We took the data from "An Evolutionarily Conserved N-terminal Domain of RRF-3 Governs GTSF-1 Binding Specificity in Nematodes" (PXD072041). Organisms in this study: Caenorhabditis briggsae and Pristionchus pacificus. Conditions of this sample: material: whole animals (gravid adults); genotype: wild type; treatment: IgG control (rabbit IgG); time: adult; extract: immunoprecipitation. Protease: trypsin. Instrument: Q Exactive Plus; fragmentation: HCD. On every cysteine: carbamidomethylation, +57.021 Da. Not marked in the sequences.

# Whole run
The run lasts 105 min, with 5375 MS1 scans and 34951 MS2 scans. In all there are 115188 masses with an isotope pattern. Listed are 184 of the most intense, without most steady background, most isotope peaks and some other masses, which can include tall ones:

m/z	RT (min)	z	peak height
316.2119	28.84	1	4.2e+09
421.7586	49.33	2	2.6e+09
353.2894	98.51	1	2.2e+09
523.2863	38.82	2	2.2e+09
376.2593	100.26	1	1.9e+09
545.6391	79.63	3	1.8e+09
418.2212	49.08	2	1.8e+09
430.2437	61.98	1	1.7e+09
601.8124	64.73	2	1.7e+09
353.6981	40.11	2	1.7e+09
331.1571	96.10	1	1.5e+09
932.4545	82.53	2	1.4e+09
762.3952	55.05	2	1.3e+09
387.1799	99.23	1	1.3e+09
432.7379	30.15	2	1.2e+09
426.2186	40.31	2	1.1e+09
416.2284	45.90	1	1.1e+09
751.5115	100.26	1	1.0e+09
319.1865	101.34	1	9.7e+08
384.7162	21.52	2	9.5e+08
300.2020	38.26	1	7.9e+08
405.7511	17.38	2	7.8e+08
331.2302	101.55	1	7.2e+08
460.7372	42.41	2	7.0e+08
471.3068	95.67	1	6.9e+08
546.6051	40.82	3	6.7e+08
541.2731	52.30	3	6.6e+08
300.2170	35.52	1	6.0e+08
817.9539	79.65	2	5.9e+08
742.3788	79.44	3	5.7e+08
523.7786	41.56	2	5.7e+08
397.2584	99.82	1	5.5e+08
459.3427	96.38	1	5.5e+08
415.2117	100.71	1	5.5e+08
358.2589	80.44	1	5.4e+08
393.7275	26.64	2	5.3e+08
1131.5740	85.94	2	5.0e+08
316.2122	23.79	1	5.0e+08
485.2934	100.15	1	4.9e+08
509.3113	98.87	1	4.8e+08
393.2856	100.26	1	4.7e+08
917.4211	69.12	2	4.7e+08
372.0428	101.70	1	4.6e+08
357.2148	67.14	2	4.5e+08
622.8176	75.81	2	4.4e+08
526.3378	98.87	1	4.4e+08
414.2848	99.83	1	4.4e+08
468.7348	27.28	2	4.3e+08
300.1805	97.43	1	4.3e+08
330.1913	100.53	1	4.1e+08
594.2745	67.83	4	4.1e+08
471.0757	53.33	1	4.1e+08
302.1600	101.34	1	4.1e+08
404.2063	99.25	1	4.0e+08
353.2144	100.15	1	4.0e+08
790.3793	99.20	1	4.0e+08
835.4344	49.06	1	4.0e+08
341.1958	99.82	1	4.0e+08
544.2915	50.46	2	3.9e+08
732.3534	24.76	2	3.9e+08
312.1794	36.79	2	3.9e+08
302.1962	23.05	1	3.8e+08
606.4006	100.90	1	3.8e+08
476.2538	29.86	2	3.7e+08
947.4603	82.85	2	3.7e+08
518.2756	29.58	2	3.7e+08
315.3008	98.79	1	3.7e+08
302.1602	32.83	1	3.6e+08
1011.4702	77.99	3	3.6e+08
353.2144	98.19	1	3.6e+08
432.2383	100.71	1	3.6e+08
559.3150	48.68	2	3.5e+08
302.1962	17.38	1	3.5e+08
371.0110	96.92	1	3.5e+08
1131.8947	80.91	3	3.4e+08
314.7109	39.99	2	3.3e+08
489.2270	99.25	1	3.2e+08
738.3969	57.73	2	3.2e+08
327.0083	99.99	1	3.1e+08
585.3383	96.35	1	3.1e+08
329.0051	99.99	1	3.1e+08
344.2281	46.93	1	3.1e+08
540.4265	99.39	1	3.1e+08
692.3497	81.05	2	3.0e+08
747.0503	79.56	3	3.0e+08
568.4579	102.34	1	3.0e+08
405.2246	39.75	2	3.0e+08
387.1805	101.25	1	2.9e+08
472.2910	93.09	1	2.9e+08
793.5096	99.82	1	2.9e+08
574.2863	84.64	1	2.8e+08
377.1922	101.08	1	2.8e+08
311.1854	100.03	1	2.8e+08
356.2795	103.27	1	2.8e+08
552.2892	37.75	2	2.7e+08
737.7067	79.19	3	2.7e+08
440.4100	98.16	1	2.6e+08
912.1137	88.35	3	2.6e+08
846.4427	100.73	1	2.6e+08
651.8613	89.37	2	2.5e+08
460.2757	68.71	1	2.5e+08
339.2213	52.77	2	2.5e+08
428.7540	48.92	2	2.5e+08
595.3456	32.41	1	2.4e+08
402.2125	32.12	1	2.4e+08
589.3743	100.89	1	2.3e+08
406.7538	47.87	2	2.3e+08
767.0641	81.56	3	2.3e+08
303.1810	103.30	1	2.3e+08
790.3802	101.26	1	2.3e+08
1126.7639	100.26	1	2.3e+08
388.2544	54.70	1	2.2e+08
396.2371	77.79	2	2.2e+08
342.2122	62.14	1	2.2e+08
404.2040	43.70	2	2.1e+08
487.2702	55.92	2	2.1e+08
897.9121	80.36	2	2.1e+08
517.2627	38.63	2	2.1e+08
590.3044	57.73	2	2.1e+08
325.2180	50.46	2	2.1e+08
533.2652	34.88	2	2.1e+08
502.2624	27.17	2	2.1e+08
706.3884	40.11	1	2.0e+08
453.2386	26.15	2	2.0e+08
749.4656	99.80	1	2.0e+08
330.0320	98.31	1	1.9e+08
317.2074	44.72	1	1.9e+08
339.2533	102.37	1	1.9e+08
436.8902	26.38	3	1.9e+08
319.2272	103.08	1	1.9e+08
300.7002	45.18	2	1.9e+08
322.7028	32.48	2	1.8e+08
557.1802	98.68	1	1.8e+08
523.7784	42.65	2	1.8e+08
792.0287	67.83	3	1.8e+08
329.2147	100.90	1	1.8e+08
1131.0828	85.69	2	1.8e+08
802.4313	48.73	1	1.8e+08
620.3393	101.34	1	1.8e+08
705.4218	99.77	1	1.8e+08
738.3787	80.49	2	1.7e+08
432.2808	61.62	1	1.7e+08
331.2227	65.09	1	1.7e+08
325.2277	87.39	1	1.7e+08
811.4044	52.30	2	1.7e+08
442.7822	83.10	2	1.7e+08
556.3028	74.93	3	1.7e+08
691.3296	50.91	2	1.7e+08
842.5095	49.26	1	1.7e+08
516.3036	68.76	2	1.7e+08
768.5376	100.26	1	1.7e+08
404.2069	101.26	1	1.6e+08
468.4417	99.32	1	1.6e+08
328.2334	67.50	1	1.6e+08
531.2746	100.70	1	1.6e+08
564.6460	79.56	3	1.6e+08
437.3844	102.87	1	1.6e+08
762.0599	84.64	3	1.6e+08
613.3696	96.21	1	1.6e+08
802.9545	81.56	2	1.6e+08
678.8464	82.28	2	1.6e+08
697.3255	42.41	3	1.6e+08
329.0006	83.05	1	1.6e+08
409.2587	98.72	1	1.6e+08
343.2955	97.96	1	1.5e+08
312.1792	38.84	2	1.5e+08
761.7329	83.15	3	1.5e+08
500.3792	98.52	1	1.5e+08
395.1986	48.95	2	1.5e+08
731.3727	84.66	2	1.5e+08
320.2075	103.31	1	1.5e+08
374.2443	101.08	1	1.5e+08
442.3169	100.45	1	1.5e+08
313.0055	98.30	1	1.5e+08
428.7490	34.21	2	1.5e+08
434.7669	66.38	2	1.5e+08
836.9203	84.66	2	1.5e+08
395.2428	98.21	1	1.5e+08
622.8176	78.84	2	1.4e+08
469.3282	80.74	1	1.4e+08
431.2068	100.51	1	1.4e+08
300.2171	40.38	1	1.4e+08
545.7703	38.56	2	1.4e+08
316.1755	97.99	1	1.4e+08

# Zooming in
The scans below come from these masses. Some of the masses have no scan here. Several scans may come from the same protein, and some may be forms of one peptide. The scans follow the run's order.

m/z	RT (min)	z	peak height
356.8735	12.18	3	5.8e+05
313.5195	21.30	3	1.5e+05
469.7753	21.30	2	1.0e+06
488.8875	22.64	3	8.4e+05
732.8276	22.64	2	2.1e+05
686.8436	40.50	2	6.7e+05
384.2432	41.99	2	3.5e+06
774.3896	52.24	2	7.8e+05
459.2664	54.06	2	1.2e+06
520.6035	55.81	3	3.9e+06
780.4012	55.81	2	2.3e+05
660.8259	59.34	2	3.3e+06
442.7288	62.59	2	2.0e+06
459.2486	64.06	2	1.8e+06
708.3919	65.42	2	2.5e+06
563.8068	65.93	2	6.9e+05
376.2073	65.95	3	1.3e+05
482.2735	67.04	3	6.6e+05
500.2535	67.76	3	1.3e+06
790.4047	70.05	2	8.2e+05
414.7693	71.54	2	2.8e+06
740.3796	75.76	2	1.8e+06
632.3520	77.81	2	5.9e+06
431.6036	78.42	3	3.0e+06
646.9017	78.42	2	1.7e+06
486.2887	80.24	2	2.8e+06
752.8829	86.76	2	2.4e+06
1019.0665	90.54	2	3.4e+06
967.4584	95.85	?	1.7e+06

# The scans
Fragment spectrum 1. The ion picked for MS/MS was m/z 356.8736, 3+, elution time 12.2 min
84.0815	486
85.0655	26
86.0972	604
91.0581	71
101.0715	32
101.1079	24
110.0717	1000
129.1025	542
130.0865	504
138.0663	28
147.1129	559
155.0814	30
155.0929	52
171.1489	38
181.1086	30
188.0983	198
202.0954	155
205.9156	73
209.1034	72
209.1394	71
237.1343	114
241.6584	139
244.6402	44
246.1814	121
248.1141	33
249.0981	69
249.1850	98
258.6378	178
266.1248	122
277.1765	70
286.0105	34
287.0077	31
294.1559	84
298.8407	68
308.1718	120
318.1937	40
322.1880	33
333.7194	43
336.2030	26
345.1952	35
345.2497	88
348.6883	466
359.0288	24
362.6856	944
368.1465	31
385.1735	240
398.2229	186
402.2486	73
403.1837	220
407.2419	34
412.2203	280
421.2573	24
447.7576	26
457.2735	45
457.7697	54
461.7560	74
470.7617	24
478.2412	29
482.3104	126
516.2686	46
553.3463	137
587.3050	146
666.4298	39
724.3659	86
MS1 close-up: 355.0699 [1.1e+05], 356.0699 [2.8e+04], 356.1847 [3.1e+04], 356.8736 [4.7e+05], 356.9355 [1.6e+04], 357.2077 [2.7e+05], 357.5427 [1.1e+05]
Putative peptide: HQHLAHVVK, very strong
Protein: Eukaryotic translation initiation factor 3 subunit A (WBGene00278182, A0A8R1UWG4, Pristionchus pacificus)
Annotation: 84.0815 = imm K-NH3, 86.0972 = imm L/I, 101.0715 = imm Q, 101.1079 = imm K, 110.0717 = imm H, 129.1025 = y1-H2O, 130.0865 = y1-NH3, 147.1129 = y1, 181.1086 = int. AH-CO, 202.0954 = b3(2+), 209.1034 = int. AH, 209.1394 = int. HV-CO, 237.1343 = int. HV, 241.6584 = y4(2+), 246.1814 = y2, 248.1141 = b2-H2O, 249.0981 = b2-NH3, 258.6378 = b4(2+), 266.1248 = b2, 277.1765 = y5(2+), 294.1559 = b5(2+), 308.1718 = int. AHV, 322.1880 = int. HLA, 333.7194 = y6(2+), 336.2030 = int. HVV, 345.2497 = y3, 362.6856 = b6(2+), 385.1735 = b3-H2O, 402.2486 = y7(2+), 403.1837 = b3, 407.2419 = int. AHVV, 412.2203 = b7(2+), 421.2573 = int. LAHV, 461.7560 = b8(2+), 482.3104 = y4, 516.2686 = b4, 553.3463 = y5, 587.3050 = b5, 666.4298 = y6, 724.3659 = b6

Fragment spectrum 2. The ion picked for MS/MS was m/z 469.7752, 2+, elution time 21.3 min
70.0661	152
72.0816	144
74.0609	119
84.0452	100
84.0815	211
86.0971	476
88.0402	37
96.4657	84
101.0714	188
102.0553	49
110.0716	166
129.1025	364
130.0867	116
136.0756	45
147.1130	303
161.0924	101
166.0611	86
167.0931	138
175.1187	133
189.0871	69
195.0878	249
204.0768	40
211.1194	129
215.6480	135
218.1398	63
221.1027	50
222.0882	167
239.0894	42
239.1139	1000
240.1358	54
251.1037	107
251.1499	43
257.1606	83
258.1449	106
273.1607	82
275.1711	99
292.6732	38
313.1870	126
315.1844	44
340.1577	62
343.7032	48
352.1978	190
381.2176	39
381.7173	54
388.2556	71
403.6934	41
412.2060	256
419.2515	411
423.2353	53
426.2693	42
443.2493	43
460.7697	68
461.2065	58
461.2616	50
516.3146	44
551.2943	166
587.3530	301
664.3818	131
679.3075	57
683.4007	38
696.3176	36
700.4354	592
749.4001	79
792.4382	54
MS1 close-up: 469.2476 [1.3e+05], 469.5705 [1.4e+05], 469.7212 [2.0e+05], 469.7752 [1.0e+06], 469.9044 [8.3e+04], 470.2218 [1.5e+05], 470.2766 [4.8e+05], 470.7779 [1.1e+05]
Putative peptide: THLAQIQK, very strong
Protein: Eukaryotic translation initiation factor 3 subunit A (WBGene00278182, A0A8R1UWG4, Pristionchus pacificus)
Annotation: 74.0609 = a1, 84.0452 = imm Q-NH3, 84.0815 = imm K-NH3, 86.0971 = imm L/I, 101.0714 = imm Q, 110.0716 = imm H, 129.1025 = y1-H2O, 130.0867 = y1-NH3, 147.1130 = y1, 211.1194 = a2, 221.1027 = b2-H2O, 239.1139 = b2, 251.1499 = int. HL, 257.1606 = y2-H2O, 258.1449 = y2-NH3, 275.1711 = y2, 313.1870 = int. LAQ, 352.1978 = b3, 388.2556 = y3, 419.2515 = y7(2+), 423.2353 = b4, 426.2693 = int. LAQI, 460.7697 = p-H2O(2+), 461.2616 = p-NH3(2+), 516.3146 = y4, 551.2943 = b5, 587.3530 = y5, 664.3818 = b6, 700.4354 = y6, 792.4382 = b7

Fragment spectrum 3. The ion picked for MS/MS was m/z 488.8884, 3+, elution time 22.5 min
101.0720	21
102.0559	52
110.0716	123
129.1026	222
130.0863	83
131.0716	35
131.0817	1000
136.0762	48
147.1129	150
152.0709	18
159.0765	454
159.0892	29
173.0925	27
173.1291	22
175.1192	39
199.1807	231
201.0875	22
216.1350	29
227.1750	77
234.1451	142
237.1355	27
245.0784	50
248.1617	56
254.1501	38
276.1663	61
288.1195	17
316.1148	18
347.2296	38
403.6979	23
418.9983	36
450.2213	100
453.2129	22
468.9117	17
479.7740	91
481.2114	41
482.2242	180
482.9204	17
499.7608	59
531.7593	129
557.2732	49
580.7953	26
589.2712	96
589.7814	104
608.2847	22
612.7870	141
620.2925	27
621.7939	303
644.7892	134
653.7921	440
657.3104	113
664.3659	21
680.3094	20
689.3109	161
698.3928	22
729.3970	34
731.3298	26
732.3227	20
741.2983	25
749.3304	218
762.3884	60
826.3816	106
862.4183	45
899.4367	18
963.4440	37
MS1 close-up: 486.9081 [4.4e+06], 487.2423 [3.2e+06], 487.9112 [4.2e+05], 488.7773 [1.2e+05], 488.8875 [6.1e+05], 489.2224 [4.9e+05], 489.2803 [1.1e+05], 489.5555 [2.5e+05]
Putative peptide: SAEDVHGM(+15.99)M(+15.99)QLSK, very strong
Protein: Eukaryotic translation initiation factor 3 subunit A (WBGene00278182, A0A8R1UWG4, Pristionchus pacificus)
Annotation: 101.0720 = imm Q, 102.0559 = imm E, 110.0716 = imm H, 129.1026 = y1-H2O, 130.0863 = y1-NH3, 131.0817 = a2, 147.1129 = y1, 159.0765 = b2, 173.0925 = int. AE-CO, 201.0875 = int. AE, 216.1350 = y2-H2O, 234.1451 = y2, 237.1355 = int. VH, 245.0784 = int. ED, 288.1195 = b3, 316.1148 = int. AED, 347.2296 = y3, 450.2213 = y8-CH4SO(2+), 482.2242 = y8(2+), 499.7608 = y9-CH4SO(2+), 531.7593 = y9(2+), 557.2732 = y10-CH4SO(2+), 589.2712 = y10(2+), 621.7939 = y11-CH4SO(2+), 644.7892 = y11-H2O(2+), 653.7921 = y11(2+), 657.3104 = y12-CH4SO(2+), 680.3094 = y12-H2O(2+), 689.3109 = y12(2+), 826.3816 = y7, 899.4367 = y8-CH4SO, 963.4440 = y8

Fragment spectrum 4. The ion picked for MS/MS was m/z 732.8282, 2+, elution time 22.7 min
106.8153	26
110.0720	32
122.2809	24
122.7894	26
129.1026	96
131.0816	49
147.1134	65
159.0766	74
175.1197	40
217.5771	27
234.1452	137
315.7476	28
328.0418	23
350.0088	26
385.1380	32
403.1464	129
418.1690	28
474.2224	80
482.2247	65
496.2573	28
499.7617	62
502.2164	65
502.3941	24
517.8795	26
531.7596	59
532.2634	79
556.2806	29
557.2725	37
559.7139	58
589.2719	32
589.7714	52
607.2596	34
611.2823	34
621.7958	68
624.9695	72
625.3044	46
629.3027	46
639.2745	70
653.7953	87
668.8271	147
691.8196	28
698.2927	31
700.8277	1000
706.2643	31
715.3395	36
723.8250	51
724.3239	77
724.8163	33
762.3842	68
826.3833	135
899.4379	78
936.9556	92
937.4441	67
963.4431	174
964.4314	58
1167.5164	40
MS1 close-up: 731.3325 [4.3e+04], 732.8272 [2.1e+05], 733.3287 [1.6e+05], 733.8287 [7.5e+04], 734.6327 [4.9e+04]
Same neutral mass as scan 3, at another charge and at about the same time. The peaks in common include that scan's y1, y2, y7, y8, y8(2+), y9(2+), y10(2+) and y11(2+).
Putative peptide: SAEDVHGM(+15.99)M(+15.99)QLSK, very strong
Protein: Eukaryotic translation initiation factor 3 subunit A (WBGene00278182, A0A8R1UWG4, Pristionchus pacificus)
Annotation: 110.0720 = imm H, 129.1026 = y1-H2O, 131.0816 = a2, 147.1134 = y1, 159.0766 = b2, 234.1452 = y2, 385.1380 = b4-H2O, 403.1464 = b4, 474.2224 = a5, 482.2247 = y8(2+), 499.7617 = y9-CH4SO(2+), 502.2164 = b5, 531.7596 = y9(2+), 557.2725 = y10-CH4SO(2+), 559.7139 = b10(2+), 589.2719 = y10(2+), 607.2596 = b11-H2O(2+), 611.2823 = a6, 621.7958 = y11-CH4SO(2+), 639.2745 = b6, 653.7953 = y11(2+), 700.8277 = p-CH4SO(2+), 723.8250 = p-H2O(2+), 724.3239 = p-NH3(2+), 762.3842 = y7-CH4SO, 826.3833 = y7, 899.4379 = y8-CH4SO, 963.4431 = y8, 1167.5164 = b11-CH4SO

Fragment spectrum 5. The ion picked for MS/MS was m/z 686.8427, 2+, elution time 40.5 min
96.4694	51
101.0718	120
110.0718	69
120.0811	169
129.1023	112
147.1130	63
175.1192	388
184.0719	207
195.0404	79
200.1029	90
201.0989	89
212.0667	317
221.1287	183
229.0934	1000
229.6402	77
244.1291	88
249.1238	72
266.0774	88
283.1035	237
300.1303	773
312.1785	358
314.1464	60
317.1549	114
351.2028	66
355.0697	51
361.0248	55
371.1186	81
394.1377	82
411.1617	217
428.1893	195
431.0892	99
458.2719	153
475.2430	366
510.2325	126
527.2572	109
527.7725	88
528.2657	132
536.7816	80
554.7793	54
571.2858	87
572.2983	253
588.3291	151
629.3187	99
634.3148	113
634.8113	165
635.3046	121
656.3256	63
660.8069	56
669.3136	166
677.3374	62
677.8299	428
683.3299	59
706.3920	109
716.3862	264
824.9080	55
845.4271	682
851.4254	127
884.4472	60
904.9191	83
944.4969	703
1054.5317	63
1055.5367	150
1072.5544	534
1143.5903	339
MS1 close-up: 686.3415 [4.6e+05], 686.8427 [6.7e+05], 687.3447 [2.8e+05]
Putative peptide: NNAQVEQLYHR picked at isotope +1, very strong
Protein: Eukaryotic translation initiation factor 3 subunit A (WBGene00278182, A0A8R1UWG4, Pristionchus pacificus)
Annotation: 101.0718 = imm Q, 110.0718 = imm H, 175.1192 = y1, 200.1029 = int. AQ, 201.0989 = a2, 212.0667 = b2-NH3, 229.0934 = b2, 283.1035 = b3-NH3, 300.1303 = b3, 312.1785 = y2, 314.1464 = int. NAQ, 411.1617 = b4-NH3, 428.1893 = b4, 475.2430 = y3, 510.2325 = b5-NH3, 527.2572 = b5, 527.7725 = y8-H2O(2+), 528.2657 = y8-NH3(2+), 536.7816 = y8(2+), 572.2983 = y9(2+), 588.3291 = y4, 629.3187 = y10(2+), 677.3374 = p-H2O(2+), 677.8299 = p-NH3(2+), 716.3862 = y5, 845.4271 = y6, 944.4969 = y7, 1055.5367 = y8-NH3, 1072.5544 = y8, 1143.5903 = y9

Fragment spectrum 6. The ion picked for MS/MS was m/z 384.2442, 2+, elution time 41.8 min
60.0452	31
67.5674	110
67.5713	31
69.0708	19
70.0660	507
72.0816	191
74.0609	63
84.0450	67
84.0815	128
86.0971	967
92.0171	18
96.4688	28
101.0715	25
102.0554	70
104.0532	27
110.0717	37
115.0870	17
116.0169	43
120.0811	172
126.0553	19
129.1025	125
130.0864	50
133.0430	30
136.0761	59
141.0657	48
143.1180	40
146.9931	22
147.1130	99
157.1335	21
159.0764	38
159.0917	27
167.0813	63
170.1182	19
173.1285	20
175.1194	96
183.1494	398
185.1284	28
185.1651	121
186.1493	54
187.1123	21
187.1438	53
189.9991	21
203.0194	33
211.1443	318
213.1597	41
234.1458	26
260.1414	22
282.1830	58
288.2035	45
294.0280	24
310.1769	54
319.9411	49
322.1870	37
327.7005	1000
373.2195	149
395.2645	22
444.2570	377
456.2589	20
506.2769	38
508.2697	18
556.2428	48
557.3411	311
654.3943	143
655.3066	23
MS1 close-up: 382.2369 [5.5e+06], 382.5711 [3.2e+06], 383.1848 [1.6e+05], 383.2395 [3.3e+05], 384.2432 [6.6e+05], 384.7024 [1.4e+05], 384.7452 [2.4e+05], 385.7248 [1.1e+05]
Putative peptide: LPIAPTR, moderate
Protein: Eukaryotic translation initiation factor 3 subunit A (WBGene00278182, A0A8R1UWG4, Pristionchus pacificus), if the peptide is right
Annotation: 70.0660 = imm P, 74.0609 = imm T, 86.0971 = imm L/I, 157.1335 = int. IA-CO, 175.1194 = y1, 183.1494 = a2, 185.1284 = int. IA, 211.1443 = b2, 282.1830 = int. PIA, 327.7005 = y6(2+), 373.2195 = y3, 395.2645 = b4, 444.2570 = y4, 557.3411 = y5, 654.3943 = y6

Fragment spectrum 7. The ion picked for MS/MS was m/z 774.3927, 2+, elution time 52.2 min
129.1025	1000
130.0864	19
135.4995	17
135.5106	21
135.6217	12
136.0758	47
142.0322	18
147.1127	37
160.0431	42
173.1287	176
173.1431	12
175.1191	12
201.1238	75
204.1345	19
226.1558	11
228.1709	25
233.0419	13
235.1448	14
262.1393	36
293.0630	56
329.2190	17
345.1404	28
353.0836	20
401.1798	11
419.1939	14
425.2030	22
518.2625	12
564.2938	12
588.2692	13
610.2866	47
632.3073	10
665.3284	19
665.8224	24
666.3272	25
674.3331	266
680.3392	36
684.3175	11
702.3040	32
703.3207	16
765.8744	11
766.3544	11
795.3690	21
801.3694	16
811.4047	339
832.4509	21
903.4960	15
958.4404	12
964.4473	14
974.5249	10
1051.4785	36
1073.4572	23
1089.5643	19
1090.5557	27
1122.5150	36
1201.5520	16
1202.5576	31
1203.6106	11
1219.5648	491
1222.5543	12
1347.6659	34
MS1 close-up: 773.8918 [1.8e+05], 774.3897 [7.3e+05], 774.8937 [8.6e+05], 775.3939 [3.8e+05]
Putative peptide: TVKPASYVNYYDK, very strong
Protein: Eukaryotic translation initiation factor 3 subunit A (WBGene00278182, A0A8R1UWG4, Pristionchus pacificus)
Annotation: 129.1025 = y1-H2O, 130.0864 = y1-NH3, 136.0758 = imm Y, 147.1127 = y1, 173.1287 = a2, 201.1238 = b2, 226.1558 = int. KP, 228.1709 = int. VK, 262.1393 = y2, 329.2190 = b3, 419.1939 = int. PASY, 425.2030 = y3, 518.2625 = int. PASYV, 588.2692 = y4, 610.2866 = y10(2+), 632.3073 = int. PASYVN, 665.3284 = y11-H2O(2+), 665.8224 = y11-NH3(2+), 666.3272 = y11-NH3(2+) iso1, 674.3331 = y11(2+), 702.3040 = y5, 765.8744 = p-NH3(2+), 801.3694 = y6, 964.4473 = y7, 1051.4785 = y8, 1122.5150 = y9, 1201.5520 = y10-H2O, 1202.5576 = y10-NH3, 1219.5648 = y10, 1347.6659 = y11

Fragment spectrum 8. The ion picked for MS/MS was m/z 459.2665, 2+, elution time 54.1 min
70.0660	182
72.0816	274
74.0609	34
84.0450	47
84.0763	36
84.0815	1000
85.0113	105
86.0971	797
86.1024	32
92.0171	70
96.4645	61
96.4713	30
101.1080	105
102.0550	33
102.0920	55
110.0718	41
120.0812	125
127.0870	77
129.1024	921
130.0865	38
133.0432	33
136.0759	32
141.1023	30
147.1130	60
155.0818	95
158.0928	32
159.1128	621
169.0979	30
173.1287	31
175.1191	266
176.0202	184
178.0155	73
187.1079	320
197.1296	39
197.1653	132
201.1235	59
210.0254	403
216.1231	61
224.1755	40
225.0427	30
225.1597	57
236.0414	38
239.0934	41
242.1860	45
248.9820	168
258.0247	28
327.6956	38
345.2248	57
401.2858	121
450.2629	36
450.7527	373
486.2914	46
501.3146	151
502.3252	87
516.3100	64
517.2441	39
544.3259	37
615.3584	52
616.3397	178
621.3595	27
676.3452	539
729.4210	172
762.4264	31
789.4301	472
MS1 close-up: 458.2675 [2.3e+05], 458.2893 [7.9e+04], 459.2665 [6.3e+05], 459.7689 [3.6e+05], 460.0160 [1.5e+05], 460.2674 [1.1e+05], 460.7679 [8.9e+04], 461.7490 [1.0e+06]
Putative peptide: KLCDLLR, very strong
Protein: Eukaryotic translation initiation factor 3 subunit A (WBGene00278182, A0A8R1UWG4, Pristionchus pacificus)
Annotation: 84.0815 = imm K-NH3, 86.0971 = imm L/I, 101.1080 = a1, 133.0432 = imm C(cam), 158.0928 = y1-NH3, 175.1191 = y1, 224.1755 = b2-H2O, 225.1597 = b2-NH3, 242.1860 = b2, 401.2858 = y3, 450.2629 = p-H2O(2+), 450.7527 = p-NH3(2+), 516.3100 = y4, 517.2441 = b4, 676.3452 = y5, 789.4301 = y6

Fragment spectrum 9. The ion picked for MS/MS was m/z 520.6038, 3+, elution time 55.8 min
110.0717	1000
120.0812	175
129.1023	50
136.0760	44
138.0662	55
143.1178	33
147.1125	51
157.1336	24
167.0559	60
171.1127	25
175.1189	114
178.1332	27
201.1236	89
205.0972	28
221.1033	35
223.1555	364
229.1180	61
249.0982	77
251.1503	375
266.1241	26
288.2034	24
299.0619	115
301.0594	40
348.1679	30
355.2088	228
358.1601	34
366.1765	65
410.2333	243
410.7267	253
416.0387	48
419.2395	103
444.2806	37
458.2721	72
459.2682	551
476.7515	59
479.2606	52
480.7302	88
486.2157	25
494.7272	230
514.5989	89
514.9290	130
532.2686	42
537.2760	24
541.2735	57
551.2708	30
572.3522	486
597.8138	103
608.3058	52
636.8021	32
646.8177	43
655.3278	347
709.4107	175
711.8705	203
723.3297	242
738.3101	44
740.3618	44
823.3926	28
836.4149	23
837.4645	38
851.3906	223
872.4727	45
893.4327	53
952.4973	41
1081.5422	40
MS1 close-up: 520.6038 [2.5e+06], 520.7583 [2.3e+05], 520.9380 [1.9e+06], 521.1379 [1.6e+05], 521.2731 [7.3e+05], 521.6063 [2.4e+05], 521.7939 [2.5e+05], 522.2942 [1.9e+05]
Putative peptide: HLDIEDQHLGNIR, very strong
Protein: Eukaryotic translation initiation factor 3 subunit A (WBGene00278182, A0A8R1UWG4, Pristionchus pacificus)
Annotation: 110.0717 = imm H, 143.1178 = int. LG-CO, 171.1127 = int. LG, 175.1189 = y1, 201.1236 = int. LD-CO, 223.1555 = a2, 229.1180 = int. LD, 251.1503 = b2, 266.1241 = int. QH, 288.2034 = y2, 348.1679 = b3-H2O, 355.2088 = y6(2+), 358.1601 = int. DIE, 366.1765 = b3, 410.7267 = y7-NH3(2+), 419.2395 = y7(2+), 459.2682 = y4, 476.7515 = y8(2+), 479.2606 = b4, 486.2157 = b8-NH3(2+), 494.7272 = b8(2+), 514.5989 = p-H2O(3+), 514.9290 = p-NH3(3+), 532.2686 = y9-H2O(2+), 541.2735 = y9(2+), 551.2708 = b9(2+), 572.3522 = y5, 597.8138 = y10(2+), 608.3058 = b5, 636.8021 = b11(2+), 646.8177 = y11-NH3(2+), 655.3278 = y11(2+), 709.4107 = y6, 711.8705 = y12(2+), 723.3297 = b6, 823.3926 = a7, 837.4645 = y7, 851.3906 = b7, 952.4973 = y8, 1081.5422 = y9

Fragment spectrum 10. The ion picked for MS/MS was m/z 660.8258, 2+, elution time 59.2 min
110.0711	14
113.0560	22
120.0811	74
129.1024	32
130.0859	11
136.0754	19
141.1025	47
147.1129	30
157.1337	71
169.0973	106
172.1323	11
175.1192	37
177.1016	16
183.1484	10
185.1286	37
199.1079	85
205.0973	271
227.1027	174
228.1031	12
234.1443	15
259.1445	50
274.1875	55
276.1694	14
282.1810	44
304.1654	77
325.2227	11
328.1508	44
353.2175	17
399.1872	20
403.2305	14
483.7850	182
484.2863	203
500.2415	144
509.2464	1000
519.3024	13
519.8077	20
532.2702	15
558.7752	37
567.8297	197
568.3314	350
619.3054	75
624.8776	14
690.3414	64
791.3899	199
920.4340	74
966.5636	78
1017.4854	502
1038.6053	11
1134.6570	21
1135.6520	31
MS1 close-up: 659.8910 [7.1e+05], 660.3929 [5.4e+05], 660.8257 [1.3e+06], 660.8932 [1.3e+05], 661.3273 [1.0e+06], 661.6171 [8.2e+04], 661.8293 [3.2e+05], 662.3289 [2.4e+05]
Putative peptide: FGVPETASEEVR, very strong
Protein: Eukaryotic translation initiation factor 3 subunit A (WBGene00278182, A0A8R1UWG4, Pristionchus pacificus)
Annotation: 120.0811 = imm F, 175.1192 = y1, 177.1016 = a2, 199.1079 = int. PE-CO, 205.0973 = b2, 227.1027 = int. PE, 274.1875 = y2, 276.1694 = a3, 304.1654 = b3, 328.1508 = int. PET, 399.1872 = int. PETA, 403.2305 = y3, 500.2415 = y9-H2O(2+), 509.2464 = y9(2+), 532.2702 = y4, 558.7752 = y10(2+), 619.3054 = y5, 690.3414 = y6, 791.3899 = y7, 920.4340 = y8, 1017.4854 = y9

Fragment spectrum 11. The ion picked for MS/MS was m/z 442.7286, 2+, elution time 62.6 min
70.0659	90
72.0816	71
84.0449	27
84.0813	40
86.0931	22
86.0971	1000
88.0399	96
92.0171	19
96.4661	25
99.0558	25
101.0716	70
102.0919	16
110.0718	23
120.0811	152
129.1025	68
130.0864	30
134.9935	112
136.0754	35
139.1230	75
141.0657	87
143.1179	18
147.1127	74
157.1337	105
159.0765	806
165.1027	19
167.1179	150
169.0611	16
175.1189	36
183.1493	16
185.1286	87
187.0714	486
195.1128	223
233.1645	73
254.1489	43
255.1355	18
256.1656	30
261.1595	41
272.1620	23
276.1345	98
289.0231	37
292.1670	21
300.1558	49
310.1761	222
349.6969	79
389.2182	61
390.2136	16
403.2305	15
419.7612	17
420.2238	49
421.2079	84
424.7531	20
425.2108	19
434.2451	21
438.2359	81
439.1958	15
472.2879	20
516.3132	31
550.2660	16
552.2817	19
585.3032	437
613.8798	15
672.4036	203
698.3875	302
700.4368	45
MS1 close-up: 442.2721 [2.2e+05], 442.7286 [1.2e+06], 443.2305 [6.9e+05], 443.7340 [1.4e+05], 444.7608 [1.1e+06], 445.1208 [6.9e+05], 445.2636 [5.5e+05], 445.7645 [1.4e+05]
Putative peptide: DALFQYK, very strong
Protein: Eukaryotic translation initiation factor 3 subunit A (WBGene00278182, A0A8R1UWG4, Pristionchus pacificus)
Annotation: 84.0449 = imm Q-NH3, 84.0813 = imm K-NH3, 86.0971 = imm L/I, 88.0399 = a1, 101.0716 = imm Q, 120.0811 = imm F, 129.1025 = y1-H2O, 130.0864 = y1-NH3, 136.0754 = imm Y, 147.1127 = y1, 157.1337 = int. AL-CO, 159.0765 = a2, 169.0611 = b2-H2O, 185.1286 = int. AL, 187.0714 = b2, 233.1645 = int. LF-CO, 261.1595 = int. LF, 272.1620 = a3, 276.1345 = int. FQ, 292.1670 = y2-H2O, 300.1558 = b3, 310.1761 = y2, 349.6969 = y5(2+), 389.2182 = int. LFQ, 420.2238 = y3-H2O, 421.2079 = y3-NH3, 438.2359 = y3, 439.1958 = int. FQY, 552.2817 = int. LFQY, 585.3032 = y4, 698.3875 = y5

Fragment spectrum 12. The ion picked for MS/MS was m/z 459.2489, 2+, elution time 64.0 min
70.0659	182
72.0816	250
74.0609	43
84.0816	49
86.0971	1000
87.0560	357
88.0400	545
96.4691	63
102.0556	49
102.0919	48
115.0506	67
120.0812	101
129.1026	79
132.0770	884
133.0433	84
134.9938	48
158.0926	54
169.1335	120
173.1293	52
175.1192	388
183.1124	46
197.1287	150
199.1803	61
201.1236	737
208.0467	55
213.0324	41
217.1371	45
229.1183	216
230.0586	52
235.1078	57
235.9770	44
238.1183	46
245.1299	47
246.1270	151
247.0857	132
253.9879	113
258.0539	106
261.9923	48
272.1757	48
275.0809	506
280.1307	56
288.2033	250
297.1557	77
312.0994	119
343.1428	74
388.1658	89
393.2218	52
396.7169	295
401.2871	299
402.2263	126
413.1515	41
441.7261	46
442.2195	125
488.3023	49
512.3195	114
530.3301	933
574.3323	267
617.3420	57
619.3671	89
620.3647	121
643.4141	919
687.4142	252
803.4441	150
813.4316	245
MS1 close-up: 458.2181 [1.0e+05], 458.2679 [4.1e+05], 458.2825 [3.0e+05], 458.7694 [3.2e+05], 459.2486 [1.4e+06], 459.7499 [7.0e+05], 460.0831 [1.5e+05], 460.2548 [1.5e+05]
Putative peptide: NCLELLR, very strong
Protein: Eukaryotic translation initiation factor 3 subunit A (WBGene00278182, A0A8R1UWG4, Pristionchus pacificus)
Annotation: 86.0971 = imm L/I, 87.0560 = a1, 102.0556 = imm E, 133.0433 = imm C(cam), 158.0926 = y1-NH3, 175.1192 = y1, 247.0857 = a2, 258.0539 = b2-NH3, 275.0809 = b2, 288.2033 = y2, 388.1658 = b3, 393.2218 = y6-H2O(2+), 401.2871 = y3, 402.2263 = y6(2+), 512.3195 = y4-H2O, 530.3301 = y4, 643.4141 = y5, 803.4441 = y6

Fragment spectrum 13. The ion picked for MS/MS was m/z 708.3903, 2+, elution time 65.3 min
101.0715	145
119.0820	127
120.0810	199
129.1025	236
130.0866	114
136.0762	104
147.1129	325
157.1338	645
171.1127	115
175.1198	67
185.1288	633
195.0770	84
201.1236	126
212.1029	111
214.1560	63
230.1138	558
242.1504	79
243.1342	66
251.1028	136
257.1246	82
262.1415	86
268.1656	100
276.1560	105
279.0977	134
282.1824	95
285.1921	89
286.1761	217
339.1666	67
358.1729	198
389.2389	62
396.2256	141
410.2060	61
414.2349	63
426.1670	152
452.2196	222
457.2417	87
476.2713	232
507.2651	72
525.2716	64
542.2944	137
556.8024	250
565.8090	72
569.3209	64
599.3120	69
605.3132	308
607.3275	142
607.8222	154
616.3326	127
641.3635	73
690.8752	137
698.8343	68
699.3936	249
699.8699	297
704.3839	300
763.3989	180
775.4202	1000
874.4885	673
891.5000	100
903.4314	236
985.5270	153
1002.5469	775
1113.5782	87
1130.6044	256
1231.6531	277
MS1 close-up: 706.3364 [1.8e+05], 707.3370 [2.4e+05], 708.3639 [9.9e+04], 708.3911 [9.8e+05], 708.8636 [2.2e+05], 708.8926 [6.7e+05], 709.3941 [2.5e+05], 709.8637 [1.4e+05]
Putative peptide: ALTQQVAVESLEK, very strong
Protein: Eukaryotic translation initiation factor 3 subunit A (WBGene00278182, A0A8R1UWG4, Pristionchus pacificus)
Annotation: 101.0715 = imm Q, 129.1025 = y1-H2O, 130.0866 = y1-NH3, 147.1129 = y1, 157.1338 = a2, 171.1127 = int. VA, 185.1288 = b2, 201.1236 = int. SL, 212.1029 = int. TQ-H2O, 230.1138 = int. TQ, 243.1342 = int. LE, 257.1246 = int. QQ, 268.1656 = b3-H2O, 276.1560 = y2, 286.1761 = b3, 358.1729 = int. TQQ, 389.2389 = y3, 396.2256 = b4-H2O, 414.2349 = b4, 457.2417 = int. TQQV, 476.2713 = y4, 525.2716 = b5-NH3, 542.2944 = b5, 556.8024 = y10-H2O(2+), 565.8090 = y10(2+), 605.3132 = y5, 607.3275 = y11-H2O(2+), 607.8222 = y11-NH3(2+), 616.3326 = y11(2+), 641.3635 = b6, 704.3839 = y6, 775.4202 = y7, 874.4885 = y8, 985.5270 = y9-NH3, 1002.5469 = y9, 1113.5782 = y10-NH3, 1130.6044 = y10, 1231.6531 = y11

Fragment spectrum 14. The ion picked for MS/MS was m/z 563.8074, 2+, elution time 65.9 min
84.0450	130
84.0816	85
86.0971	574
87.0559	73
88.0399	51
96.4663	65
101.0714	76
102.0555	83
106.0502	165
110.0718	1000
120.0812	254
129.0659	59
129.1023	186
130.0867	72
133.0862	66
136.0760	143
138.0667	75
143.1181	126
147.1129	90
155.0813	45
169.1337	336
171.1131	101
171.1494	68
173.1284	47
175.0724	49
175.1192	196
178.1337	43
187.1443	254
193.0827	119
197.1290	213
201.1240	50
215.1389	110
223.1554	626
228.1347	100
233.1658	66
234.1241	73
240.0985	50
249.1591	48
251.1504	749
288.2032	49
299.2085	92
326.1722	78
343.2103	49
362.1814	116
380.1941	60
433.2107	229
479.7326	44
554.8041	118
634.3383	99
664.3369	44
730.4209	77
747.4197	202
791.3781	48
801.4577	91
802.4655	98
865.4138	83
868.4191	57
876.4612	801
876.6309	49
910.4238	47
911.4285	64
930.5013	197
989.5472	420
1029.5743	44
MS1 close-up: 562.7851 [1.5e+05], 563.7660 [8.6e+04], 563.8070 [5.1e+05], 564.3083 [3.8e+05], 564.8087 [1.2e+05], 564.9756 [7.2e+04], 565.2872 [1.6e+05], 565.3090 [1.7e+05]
Putative peptide: HLELCVSLR, very strong
Protein: Eukaryotic translation initiation factor 3 subunit A (WBGene00278182, A0A8R1UWG4, Pristionchus pacificus)
Annotation: 84.0450 = imm E-H2O, 86.0971 = imm L/I, 102.0555 = imm E, 110.0718 = imm H, 173.1284 = int. SL-CO, 175.1192 = y1, 201.1240 = int. SL, 223.1554 = a2, 251.1504 = b2, 288.2032 = y2, 362.1814 = b3-H2O, 380.1941 = b3, 554.8041 = p-H2O(2+), 634.3383 = y5, 747.4197 = y6, 876.4612 = y7, 989.5472 = y8

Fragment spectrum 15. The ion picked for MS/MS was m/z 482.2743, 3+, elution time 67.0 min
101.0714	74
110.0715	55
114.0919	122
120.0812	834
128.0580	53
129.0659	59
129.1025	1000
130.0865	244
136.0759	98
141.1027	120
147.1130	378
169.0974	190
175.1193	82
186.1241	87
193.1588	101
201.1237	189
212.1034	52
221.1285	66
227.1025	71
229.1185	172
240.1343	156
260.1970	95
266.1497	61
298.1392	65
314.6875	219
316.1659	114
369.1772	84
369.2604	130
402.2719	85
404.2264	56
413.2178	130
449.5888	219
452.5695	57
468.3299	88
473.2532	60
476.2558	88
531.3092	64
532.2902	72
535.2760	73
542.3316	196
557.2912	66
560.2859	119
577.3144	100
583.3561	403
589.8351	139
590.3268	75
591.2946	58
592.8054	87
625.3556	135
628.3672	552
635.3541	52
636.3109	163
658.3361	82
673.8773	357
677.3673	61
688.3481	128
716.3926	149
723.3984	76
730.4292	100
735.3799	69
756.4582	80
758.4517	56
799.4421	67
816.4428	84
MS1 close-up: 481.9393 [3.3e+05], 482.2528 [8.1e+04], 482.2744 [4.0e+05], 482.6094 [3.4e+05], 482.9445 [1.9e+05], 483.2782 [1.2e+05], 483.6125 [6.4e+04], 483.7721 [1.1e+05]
Putative peptide: PPAFFQKPEAALK picked at isotope +1, very strong
Protein: Eukaryotic translation initiation factor 3 subunit A (WBGene00278182, A0A8R1UWG4, Pristionchus pacificus)
Annotation: 101.0714 = imm Q, 120.0812 = imm F, 129.1025 = y1-H2O, 130.0865 = y1-NH3, 141.1027 = int. PA-CO, 147.1130 = y1, 169.0974 = int. PA, 227.1025 = int. PE, 260.1970 = y2, 266.1497 = b3, 298.1392 = int. PEA, 314.6875 = y6(2+), 316.1659 = int. PAF, 369.1772 = int. PEAA, 402.2719 = y4, 404.2264 = int. FQK, 413.2178 = b4, 449.5888 = y12(3+), 531.3092 = y5, 532.2902 = a5, 557.2912 = b10(2+), 560.2859 = b5, 589.8351 = y10(2+), 591.2946 = int. PAFFQ, 592.8054 = b11(2+), 625.3556 = y11(2+), 628.3672 = y6, 673.8773 = y12(2+), 688.3481 = b6, 756.4582 = y7, 816.4428 = b7

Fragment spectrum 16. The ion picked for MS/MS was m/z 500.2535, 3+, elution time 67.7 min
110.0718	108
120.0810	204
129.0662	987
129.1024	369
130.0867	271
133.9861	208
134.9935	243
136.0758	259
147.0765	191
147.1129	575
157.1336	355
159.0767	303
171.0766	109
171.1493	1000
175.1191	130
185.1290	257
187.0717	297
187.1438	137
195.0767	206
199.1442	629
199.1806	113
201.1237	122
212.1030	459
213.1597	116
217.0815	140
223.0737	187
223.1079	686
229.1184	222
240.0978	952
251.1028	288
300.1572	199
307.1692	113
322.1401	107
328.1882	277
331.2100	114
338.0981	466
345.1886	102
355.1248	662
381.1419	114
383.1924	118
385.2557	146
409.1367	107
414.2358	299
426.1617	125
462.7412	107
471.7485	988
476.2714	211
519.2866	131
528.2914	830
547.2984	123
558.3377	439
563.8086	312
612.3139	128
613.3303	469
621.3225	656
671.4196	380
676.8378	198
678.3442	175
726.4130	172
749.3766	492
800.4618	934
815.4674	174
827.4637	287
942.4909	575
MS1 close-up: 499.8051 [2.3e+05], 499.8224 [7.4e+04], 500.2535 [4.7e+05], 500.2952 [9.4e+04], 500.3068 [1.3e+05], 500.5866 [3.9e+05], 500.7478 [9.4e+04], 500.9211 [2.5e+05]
Putative peptide: EQDALDTLHDTIK, very strong
Protein: Eukaryotic translation initiation factor 3 subunit A (WBGene00278182, A0A8R1UWG4, Pristionchus pacificus)
Annotation: 110.0718 = imm H, 129.1024 = y1-H2O, 130.0867 = y1-NH3, 147.1129 = y1, 240.0978 = b2-H2O, 300.1572 = int. DAL, 307.1692 = y5(2+), 355.1248 = b3-H2O, 414.2358 = y7(2+), 426.1617 = b4-H2O, 462.7412 = y8-H2O(2+), 471.7485 = y8(2+), 476.2714 = y4, 519.2866 = y9-H2O(2+), 528.2914 = y9(2+), 563.8086 = y10(2+), 612.3139 = y11-H2O(2+), 613.3303 = y5, 621.3225 = y11(2+), 676.8378 = y12-NH3(2+), 726.4130 = y6, 827.4637 = y7, 942.4909 = y8

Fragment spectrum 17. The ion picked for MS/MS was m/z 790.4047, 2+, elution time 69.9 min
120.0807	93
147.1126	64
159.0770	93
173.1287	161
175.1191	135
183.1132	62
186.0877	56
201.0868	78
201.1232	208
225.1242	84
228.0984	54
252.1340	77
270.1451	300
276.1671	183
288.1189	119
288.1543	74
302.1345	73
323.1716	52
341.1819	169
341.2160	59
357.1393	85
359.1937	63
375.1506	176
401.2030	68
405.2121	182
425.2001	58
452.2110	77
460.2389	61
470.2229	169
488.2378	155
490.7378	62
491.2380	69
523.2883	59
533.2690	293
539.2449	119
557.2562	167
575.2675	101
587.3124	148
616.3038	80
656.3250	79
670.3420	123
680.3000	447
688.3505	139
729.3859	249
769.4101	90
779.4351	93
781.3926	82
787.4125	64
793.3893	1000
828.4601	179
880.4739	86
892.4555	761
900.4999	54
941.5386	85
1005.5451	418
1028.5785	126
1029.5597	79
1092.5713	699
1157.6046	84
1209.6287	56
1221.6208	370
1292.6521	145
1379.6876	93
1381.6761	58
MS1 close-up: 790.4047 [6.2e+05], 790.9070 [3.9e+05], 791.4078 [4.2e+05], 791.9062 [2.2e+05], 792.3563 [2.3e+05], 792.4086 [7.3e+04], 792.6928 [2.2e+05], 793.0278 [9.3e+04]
Putative peptide: LSSAESLVLM(+15.99)QETR, very strong
Protein: Eukaryotic translation initiation factor 3 subunit A (WBGene00278182, A0A8R1UWG4, Pristionchus pacificus)
Annotation: 159.0770 = int. SA, 173.1287 = a2, 175.1191 = y1, 183.1132 = b2-H2O, 201.0868 = int. AE, 201.1232 = b2, 270.1451 = b3-H2O, 276.1671 = y2, 288.1189 = int. SAE, 288.1543 = b3, 341.1819 = b4-H2O, 359.1937 = b4, 375.1506 = int. SSAE, 401.2030 = int. AESL, 405.2121 = y3, 460.2389 = a5, 470.2229 = b5-H2O, 488.2378 = b5, 533.2690 = y4, 557.2562 = b6-H2O, 575.2675 = b6, 616.3038 = y5-CH4SO, 670.3420 = b7-H2O, 680.3000 = y5, 688.3505 = b7, 729.3859 = y6-CH4SO, 769.4101 = b8-H2O, 781.3926 = p-H2O(2+), 787.4125 = b8, 793.3893 = y6, 828.4601 = y7-CH4SO, 892.4555 = y7, 900.4999 = b9, 941.5386 = y8-CH4SO, 1005.5451 = y8, 1028.5785 = y9-CH4SO, 1092.5713 = y9, 1221.6208 = y10, 1292.6521 = y11, 1379.6876 = y12

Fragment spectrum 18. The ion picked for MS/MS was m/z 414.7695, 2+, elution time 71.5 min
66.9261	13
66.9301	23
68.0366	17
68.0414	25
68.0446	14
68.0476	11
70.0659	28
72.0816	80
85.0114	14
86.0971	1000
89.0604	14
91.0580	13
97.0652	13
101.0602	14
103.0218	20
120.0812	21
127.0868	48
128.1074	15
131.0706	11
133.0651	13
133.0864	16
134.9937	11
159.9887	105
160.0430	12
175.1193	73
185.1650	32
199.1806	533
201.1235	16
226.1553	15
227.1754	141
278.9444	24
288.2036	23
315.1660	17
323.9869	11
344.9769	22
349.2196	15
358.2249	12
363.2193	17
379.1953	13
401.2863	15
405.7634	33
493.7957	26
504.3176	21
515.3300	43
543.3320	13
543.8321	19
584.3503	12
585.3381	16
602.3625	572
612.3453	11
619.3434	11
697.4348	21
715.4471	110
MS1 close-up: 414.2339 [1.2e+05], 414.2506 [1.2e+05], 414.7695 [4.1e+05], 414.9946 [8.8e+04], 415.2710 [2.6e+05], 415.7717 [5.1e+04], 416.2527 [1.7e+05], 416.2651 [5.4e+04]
Putative peptide: LLSNLLR, strong / LISNLLR, very weak
Protein: Eukaryotic translation initiation factor 3 subunit A (WBGene00278182, A0A8R1UWG4, Pristionchus pacificus)
Annotation (best match): 86.0971 = imm L/I, 175.1193 = y1, 199.1806 = a2, 201.1235 = int. LS, 227.1754 = b2, 288.2036 = y2, 315.1660 = int. LSN, 349.2196 = y6-H2O(2+), 358.2249 = y6(2+), 401.2863 = y3, 405.7634 = p-H2O(2+), 515.3300 = y4, 584.3503 = y5-H2O, 585.3381 = y5-NH3, 602.3625 = y5, 697.4348 = y6-H2O, 715.4471 = y6

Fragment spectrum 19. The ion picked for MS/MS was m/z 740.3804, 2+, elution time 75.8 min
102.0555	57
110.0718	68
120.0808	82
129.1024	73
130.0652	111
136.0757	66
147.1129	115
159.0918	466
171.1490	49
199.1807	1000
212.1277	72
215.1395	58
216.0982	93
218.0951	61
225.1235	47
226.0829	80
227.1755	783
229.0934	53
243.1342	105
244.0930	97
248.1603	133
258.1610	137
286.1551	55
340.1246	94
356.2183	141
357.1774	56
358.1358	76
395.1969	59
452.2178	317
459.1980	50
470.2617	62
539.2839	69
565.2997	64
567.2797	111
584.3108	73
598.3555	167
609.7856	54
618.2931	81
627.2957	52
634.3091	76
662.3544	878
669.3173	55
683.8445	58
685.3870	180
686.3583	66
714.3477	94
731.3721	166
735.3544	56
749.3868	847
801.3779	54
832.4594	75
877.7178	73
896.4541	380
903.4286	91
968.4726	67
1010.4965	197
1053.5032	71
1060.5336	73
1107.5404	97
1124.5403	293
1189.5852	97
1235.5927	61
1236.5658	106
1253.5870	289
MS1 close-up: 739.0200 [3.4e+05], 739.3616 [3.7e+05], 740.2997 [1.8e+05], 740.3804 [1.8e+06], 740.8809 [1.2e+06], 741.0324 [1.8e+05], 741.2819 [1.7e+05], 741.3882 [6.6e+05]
Putative peptide: LLENNFSPLGM(+15.99)TK, very strong
Protein: Eukaryotic translation initiation factor 3 subunit A (WBGene00278182, A0A8R1UWG4, Pristionchus pacificus)
Annotation: 102.0555 = imm E, 120.0808 = imm F, 129.1024 = y1-H2O, 147.1129 = y1, 199.1807 = a2, 215.1395 = int. LE-CO, 216.0982 = int. EN-CO, 225.1235 = int. LE-H2O, 226.0829 = int. EN-H2O, 227.1755 = b2, 229.0934 = int. NN, 243.1342 = int. LE, 244.0930 = int. EN, 248.1603 = y2, 340.1246 = int. ENN-H2O, 356.2183 = b3, 357.1774 = int. LEN, 358.1358 = int. ENN, 395.1969 = y3, 452.2178 = y4, 470.2617 = b4, 565.2997 = y5, 567.2797 = b5-NH3, 598.3555 = y6-CH4SO, 618.2931 = y11-H2O(2+), 627.2957 = y11(2+), 662.3544 = y6, 683.8445 = y12(2+), 685.3870 = y7-CH4SO, 714.3477 = b6-NH3, 731.3721 = b6, 749.3868 = y7, 801.3779 = b7-NH3, 832.4594 = y8-CH4SO, 896.4541 = y8, 1010.4965 = y9, 1124.5403 = y10, 1189.5852 = y11-CH4SO, 1236.5658 = y11-NH3, 1253.5870 = y11

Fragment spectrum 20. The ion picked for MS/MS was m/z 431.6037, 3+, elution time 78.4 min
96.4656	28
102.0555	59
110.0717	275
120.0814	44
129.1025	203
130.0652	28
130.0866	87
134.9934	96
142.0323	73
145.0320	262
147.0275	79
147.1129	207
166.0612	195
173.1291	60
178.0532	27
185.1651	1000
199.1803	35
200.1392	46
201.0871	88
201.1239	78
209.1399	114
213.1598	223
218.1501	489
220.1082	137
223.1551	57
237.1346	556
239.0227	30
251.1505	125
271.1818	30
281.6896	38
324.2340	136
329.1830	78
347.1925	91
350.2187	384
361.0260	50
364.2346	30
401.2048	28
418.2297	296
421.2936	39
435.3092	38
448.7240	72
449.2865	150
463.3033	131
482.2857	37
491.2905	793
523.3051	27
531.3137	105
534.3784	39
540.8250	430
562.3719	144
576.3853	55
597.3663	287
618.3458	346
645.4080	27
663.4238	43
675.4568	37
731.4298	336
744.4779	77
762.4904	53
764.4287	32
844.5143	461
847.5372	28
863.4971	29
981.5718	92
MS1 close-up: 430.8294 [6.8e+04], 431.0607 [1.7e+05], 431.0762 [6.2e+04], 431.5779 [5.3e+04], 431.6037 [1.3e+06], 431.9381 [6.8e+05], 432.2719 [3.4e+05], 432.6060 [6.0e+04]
Putative peptide: VIVHLLSLAEAK, very strong
Protein: Eukaryotic translation initiation factor 3 subunit A (WBGene00278182, A0A8R1UWG4, Pristionchus pacificus)
Annotation: 102.0555 = imm E, 110.0717 = imm H, 129.1025 = y1-H2O, 130.0866 = y1-NH3, 147.1129 = y1, 185.1651 = a2, 200.1392 = y2-H2O, 201.0871 = int. AE, 201.1239 = y2-NH3, 209.1399 = int. VH-CO, 213.1598 = b2, 218.1501 = y2, 223.1551 = int. HL-CO, 237.1346 = int. VH, 251.1505 = int. HL, 281.6896 = b5(2+), 329.1830 = y3-H2O, 347.1925 = y3, 350.2187 = int. IVH, 364.2346 = int. HLL, 401.2048 = y4-NH3, 418.2297 = y4, 421.2936 = a4, 449.2865 = b4, 463.3033 = int. IVHL, 482.2857 = y9-H2O(2+), 491.2905 = y9(2+), 531.3137 = y5, 534.3784 = a5, 540.8250 = y10(2+), 562.3719 = b5, 597.3663 = y11(2+), 618.3458 = y6, 675.4568 = b6, 731.4298 = y7, 744.4779 = b7-H2O, 762.4904 = b7, 844.5143 = y8, 981.5718 = y9

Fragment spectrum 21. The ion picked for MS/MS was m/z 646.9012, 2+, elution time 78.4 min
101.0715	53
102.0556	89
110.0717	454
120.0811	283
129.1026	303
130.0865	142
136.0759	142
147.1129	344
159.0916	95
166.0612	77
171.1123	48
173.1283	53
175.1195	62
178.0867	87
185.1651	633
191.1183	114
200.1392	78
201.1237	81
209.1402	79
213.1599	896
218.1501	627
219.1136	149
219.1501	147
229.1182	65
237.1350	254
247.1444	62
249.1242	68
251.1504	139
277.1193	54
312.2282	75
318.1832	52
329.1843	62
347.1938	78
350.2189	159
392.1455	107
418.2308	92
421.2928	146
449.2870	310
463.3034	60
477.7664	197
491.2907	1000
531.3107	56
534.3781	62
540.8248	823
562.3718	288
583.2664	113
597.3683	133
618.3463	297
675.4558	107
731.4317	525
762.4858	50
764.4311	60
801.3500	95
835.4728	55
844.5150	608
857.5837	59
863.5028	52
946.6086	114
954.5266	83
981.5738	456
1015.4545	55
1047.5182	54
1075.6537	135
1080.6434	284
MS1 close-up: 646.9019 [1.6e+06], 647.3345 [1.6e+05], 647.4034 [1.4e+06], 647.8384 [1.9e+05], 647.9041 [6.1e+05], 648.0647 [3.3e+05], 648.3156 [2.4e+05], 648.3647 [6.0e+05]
The same neutral mass as scan 20, in a different charge state and at about the same time. Recurring here: scan 20's y5, y6, y7, y8, y9, y9(2+), y10(2+) and y11(2+).
Putative peptide: VIVHLLSLAEAK, very strong
Protein: Eukaryotic translation initiation factor 3 subunit A (WBGene00278182, A0A8R1UWG4, Pristionchus pacificus)
Annotation: 102.0556 = imm E, 110.0717 = imm H, 129.1026 = y1-H2O, 130.0865 = y1-NH3, 147.1129 = y1, 185.1651 = a2, 200.1392 = y2-H2O, 201.1237 = y2-NH3, 209.1402 = int. VH-CO, 213.1599 = b2, 218.1501 = y2, 237.1350 = int. VH, 251.1504 = int. HL, 312.2282 = b3, 329.1843 = y3-H2O, 347.1938 = y3, 350.2189 = int. IVH, 418.2308 = y4, 421.2928 = a4, 449.2870 = b4, 463.3034 = int. IVHL, 491.2907 = y9(2+), 531.3107 = y5, 534.3781 = a5, 540.8248 = y10(2+), 562.3718 = b5, 597.3683 = y11(2+), 618.3463 = y6, 675.4558 = b6, 731.4317 = y7, 762.4858 = b7, 844.5150 = y8, 946.6086 = b9, 981.5738 = y9, 1075.6537 = b10, 1080.6434 = y10

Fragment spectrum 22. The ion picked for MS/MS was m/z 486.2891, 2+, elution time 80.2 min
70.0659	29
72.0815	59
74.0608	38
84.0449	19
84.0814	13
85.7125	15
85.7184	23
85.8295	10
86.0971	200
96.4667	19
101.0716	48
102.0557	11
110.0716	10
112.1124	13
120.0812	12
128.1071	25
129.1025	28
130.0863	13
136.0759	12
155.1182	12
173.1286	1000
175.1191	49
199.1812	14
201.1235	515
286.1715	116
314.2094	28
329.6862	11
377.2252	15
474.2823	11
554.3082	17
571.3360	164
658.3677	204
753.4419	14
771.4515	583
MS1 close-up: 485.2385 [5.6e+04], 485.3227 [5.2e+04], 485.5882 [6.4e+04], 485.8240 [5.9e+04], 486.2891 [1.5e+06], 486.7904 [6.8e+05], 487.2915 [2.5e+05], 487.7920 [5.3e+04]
Putative peptide: TVLSPWLR, very strong
Protein: Eukaryotic translation initiation factor 3 subunit A (WBGene00278182, A0A8R1UWG4, Pristionchus pacificus)
Annotation: 70.0659 = imm P, 72.0815 = imm V, 74.0608 = a1, 86.0971 = imm L/I, 173.1286 = a2, 175.1191 = y1, 201.1235 = b2, 286.1715 = y4(2+), 314.2094 = b3, 329.6862 = y5(2+), 377.2252 = y6-H2O(2+), 474.2823 = y3, 554.3082 = y4-NH3, 571.3360 = y4, 658.3677 = y5, 753.4419 = y6-H2O, 771.4515 = y6

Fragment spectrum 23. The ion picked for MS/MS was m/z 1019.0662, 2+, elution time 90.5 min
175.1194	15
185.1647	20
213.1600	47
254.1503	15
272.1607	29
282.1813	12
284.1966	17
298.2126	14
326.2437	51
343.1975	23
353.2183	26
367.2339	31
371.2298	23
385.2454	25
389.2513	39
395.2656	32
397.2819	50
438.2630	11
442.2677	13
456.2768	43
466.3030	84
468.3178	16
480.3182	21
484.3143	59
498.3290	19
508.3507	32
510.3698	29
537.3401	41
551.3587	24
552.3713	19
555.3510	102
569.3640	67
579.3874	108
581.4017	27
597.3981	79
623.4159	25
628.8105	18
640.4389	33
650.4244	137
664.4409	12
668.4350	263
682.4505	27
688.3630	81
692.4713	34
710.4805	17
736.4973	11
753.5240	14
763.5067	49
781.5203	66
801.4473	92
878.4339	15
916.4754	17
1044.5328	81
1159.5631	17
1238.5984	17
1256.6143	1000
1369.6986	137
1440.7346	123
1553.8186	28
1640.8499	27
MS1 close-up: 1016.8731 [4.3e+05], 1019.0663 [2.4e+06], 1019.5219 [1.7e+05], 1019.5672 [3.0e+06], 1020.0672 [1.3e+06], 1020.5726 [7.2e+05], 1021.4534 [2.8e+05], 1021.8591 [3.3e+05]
Putative peptide: VLLASLAIPDGADLPSDLTR, very strong
Protein: Eukaryotic translation initiation factor 3 subunit A (WBGene00278182, A0A8R1UWG4, Pristionchus pacificus)
Annotation: 175.1194 = y1, 185.1647 = a2, 213.1600 = b2, 254.1503 = int. LAS-H2O, 272.1607 = int. LAS, 282.1813 = int. AIP, 298.2126 = int. LLA, 326.2437 = b3, 343.1975 = int. ASLA, 385.2454 = int. LLAS, 389.2513 = y3, 395.2656 = int. LAIP, 397.2819 = b4, 466.3030 = b5-H2O, 484.3143 = b5, 579.3874 = b6-H2O, 597.3981 = b6, 628.8105 = y12(2+), 640.4389 = a7, 650.4244 = b7-H2O, 668.4350 = b7, 688.3630 = y6, 753.5240 = a8, 763.5067 = b8-H2O, 781.5203 = b8, 801.4473 = y7, 916.4754 = y8, 1044.5328 = y10, 1159.5631 = y11, 1238.5984 = y12-H2O, 1256.6143 = y12, 1369.6986 = y13, 1440.7346 = y14, 1553.8186 = y15, 1640.8499 = y16

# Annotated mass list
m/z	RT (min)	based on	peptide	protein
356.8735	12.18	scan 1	HQHLAHVVK	Eukaryotic translation initiation factor 3 subunit A (A0A8R1UWG4)
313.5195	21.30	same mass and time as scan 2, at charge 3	THLAQIQK	Eukaryotic translation initiation factor 3 subunit A (A0A8R1UWG4)
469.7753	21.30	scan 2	THLAQIQK	Eukaryotic translation initiation factor 3 subunit A (A0A8R1UWG4)
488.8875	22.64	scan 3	SAEDVHGM(+15.99)M(+15.99)QLSK	Eukaryotic translation initiation factor 3 subunit A (A0A8R1UWG4)
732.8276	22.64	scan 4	SAEDVHGM(+15.99)M(+15.99)QLSK	Eukaryotic translation initiation factor 3 subunit A (A0A8R1UWG4)
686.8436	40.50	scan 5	NNAQVEQLYHR picked at isotope +1	Eukaryotic translation initiation factor 3 subunit A (A0A8R1UWG4)
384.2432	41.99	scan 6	LPIAPTR (uncertain)	Eukaryotic translation initiation factor 3 subunit A (A0A8R1UWG4), if the peptide is right
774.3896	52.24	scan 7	TVKPASYVNYYDK	Eukaryotic translation initiation factor 3 subunit A (A0A8R1UWG4)
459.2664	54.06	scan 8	KLCDLLR	Eukaryotic translation initiation factor 3 subunit A (A0A8R1UWG4)
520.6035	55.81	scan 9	HLDIEDQHLGNIR	Eukaryotic translation initiation factor 3 subunit A (A0A8R1UWG4)
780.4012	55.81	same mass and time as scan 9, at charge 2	HLDIEDQHLGNIR	Eukaryotic translation initiation factor 3 subunit A (A0A8R1UWG4)
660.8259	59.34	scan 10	FGVPETASEEVR	Eukaryotic translation initiation factor 3 subunit A (A0A8R1UWG4)
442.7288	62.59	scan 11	DALFQYK	Eukaryotic translation initiation factor 3 subunit A (A0A8R1UWG4)
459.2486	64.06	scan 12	NCLELLR	Eukaryotic translation initiation factor 3 subunit A (A0A8R1UWG4)
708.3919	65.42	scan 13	ALTQQVAVESLEK	Eukaryotic translation initiation factor 3 subunit A (A0A8R1UWG4)
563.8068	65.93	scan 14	HLELCVSLR	Eukaryotic translation initiation factor 3 subunit A (A0A8R1UWG4)
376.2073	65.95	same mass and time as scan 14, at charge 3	HLELCVSLR	Eukaryotic translation initiation factor 3 subunit A (A0A8R1UWG4)
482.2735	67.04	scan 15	PPAFFQKPEAALK picked at isotope +1	Eukaryotic translation initiation factor 3 subunit A (A0A8R1UWG4)
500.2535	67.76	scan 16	EQDALDTLHDTIK	Eukaryotic translation initiation factor 3 subunit A (A0A8R1UWG4)
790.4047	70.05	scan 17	LSSAESLVLM(+15.99)QETR	Eukaryotic translation initiation factor 3 subunit A (A0A8R1UWG4)
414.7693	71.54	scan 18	LLSNLLR	Eukaryotic translation initiation factor 3 subunit A (A0A8R1UWG4)
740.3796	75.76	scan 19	LLENNFSPLGM(+15.99)TK	Eukaryotic translation initiation factor 3 subunit A (A0A8R1UWG4)
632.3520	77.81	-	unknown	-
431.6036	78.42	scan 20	VIVHLLSLAEAK	Eukaryotic translation initiation factor 3 subunit A (A0A8R1UWG4)
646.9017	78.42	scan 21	VIVHLLSLAEAK	Eukaryotic translation initiation factor 3 subunit A (A0A8R1UWG4)
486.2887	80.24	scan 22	TVLSPWLR	Eukaryotic translation initiation factor 3 subunit A (A0A8R1UWG4)
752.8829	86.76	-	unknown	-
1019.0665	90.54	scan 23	VLLASLAIPDGADLPSDLTR	Eukaryotic translation initiation factor 3 subunit A (A0A8R1UWG4)
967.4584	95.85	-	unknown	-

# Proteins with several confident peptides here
- Scans 1, 2, 3, 4, 5, 7, 8, 9, 10, 11, 12, 13, 14, 15, 16, 17, 18, 19, 20, 21, 22 and 23: 20 peptides of Eukaryotic translation initiation factor 3 subunit A (WBGene00278182, A0A8R1UWG4, Pristionchus pacificus). These scans cover residues 2-14, 25-37, 55-63, 70-101, 145-152, 160-177, 197-234, 253-265, 271-283, 327-366, 383-394 and 399-411 of its 1134 residues. Scan 6 may belong here too.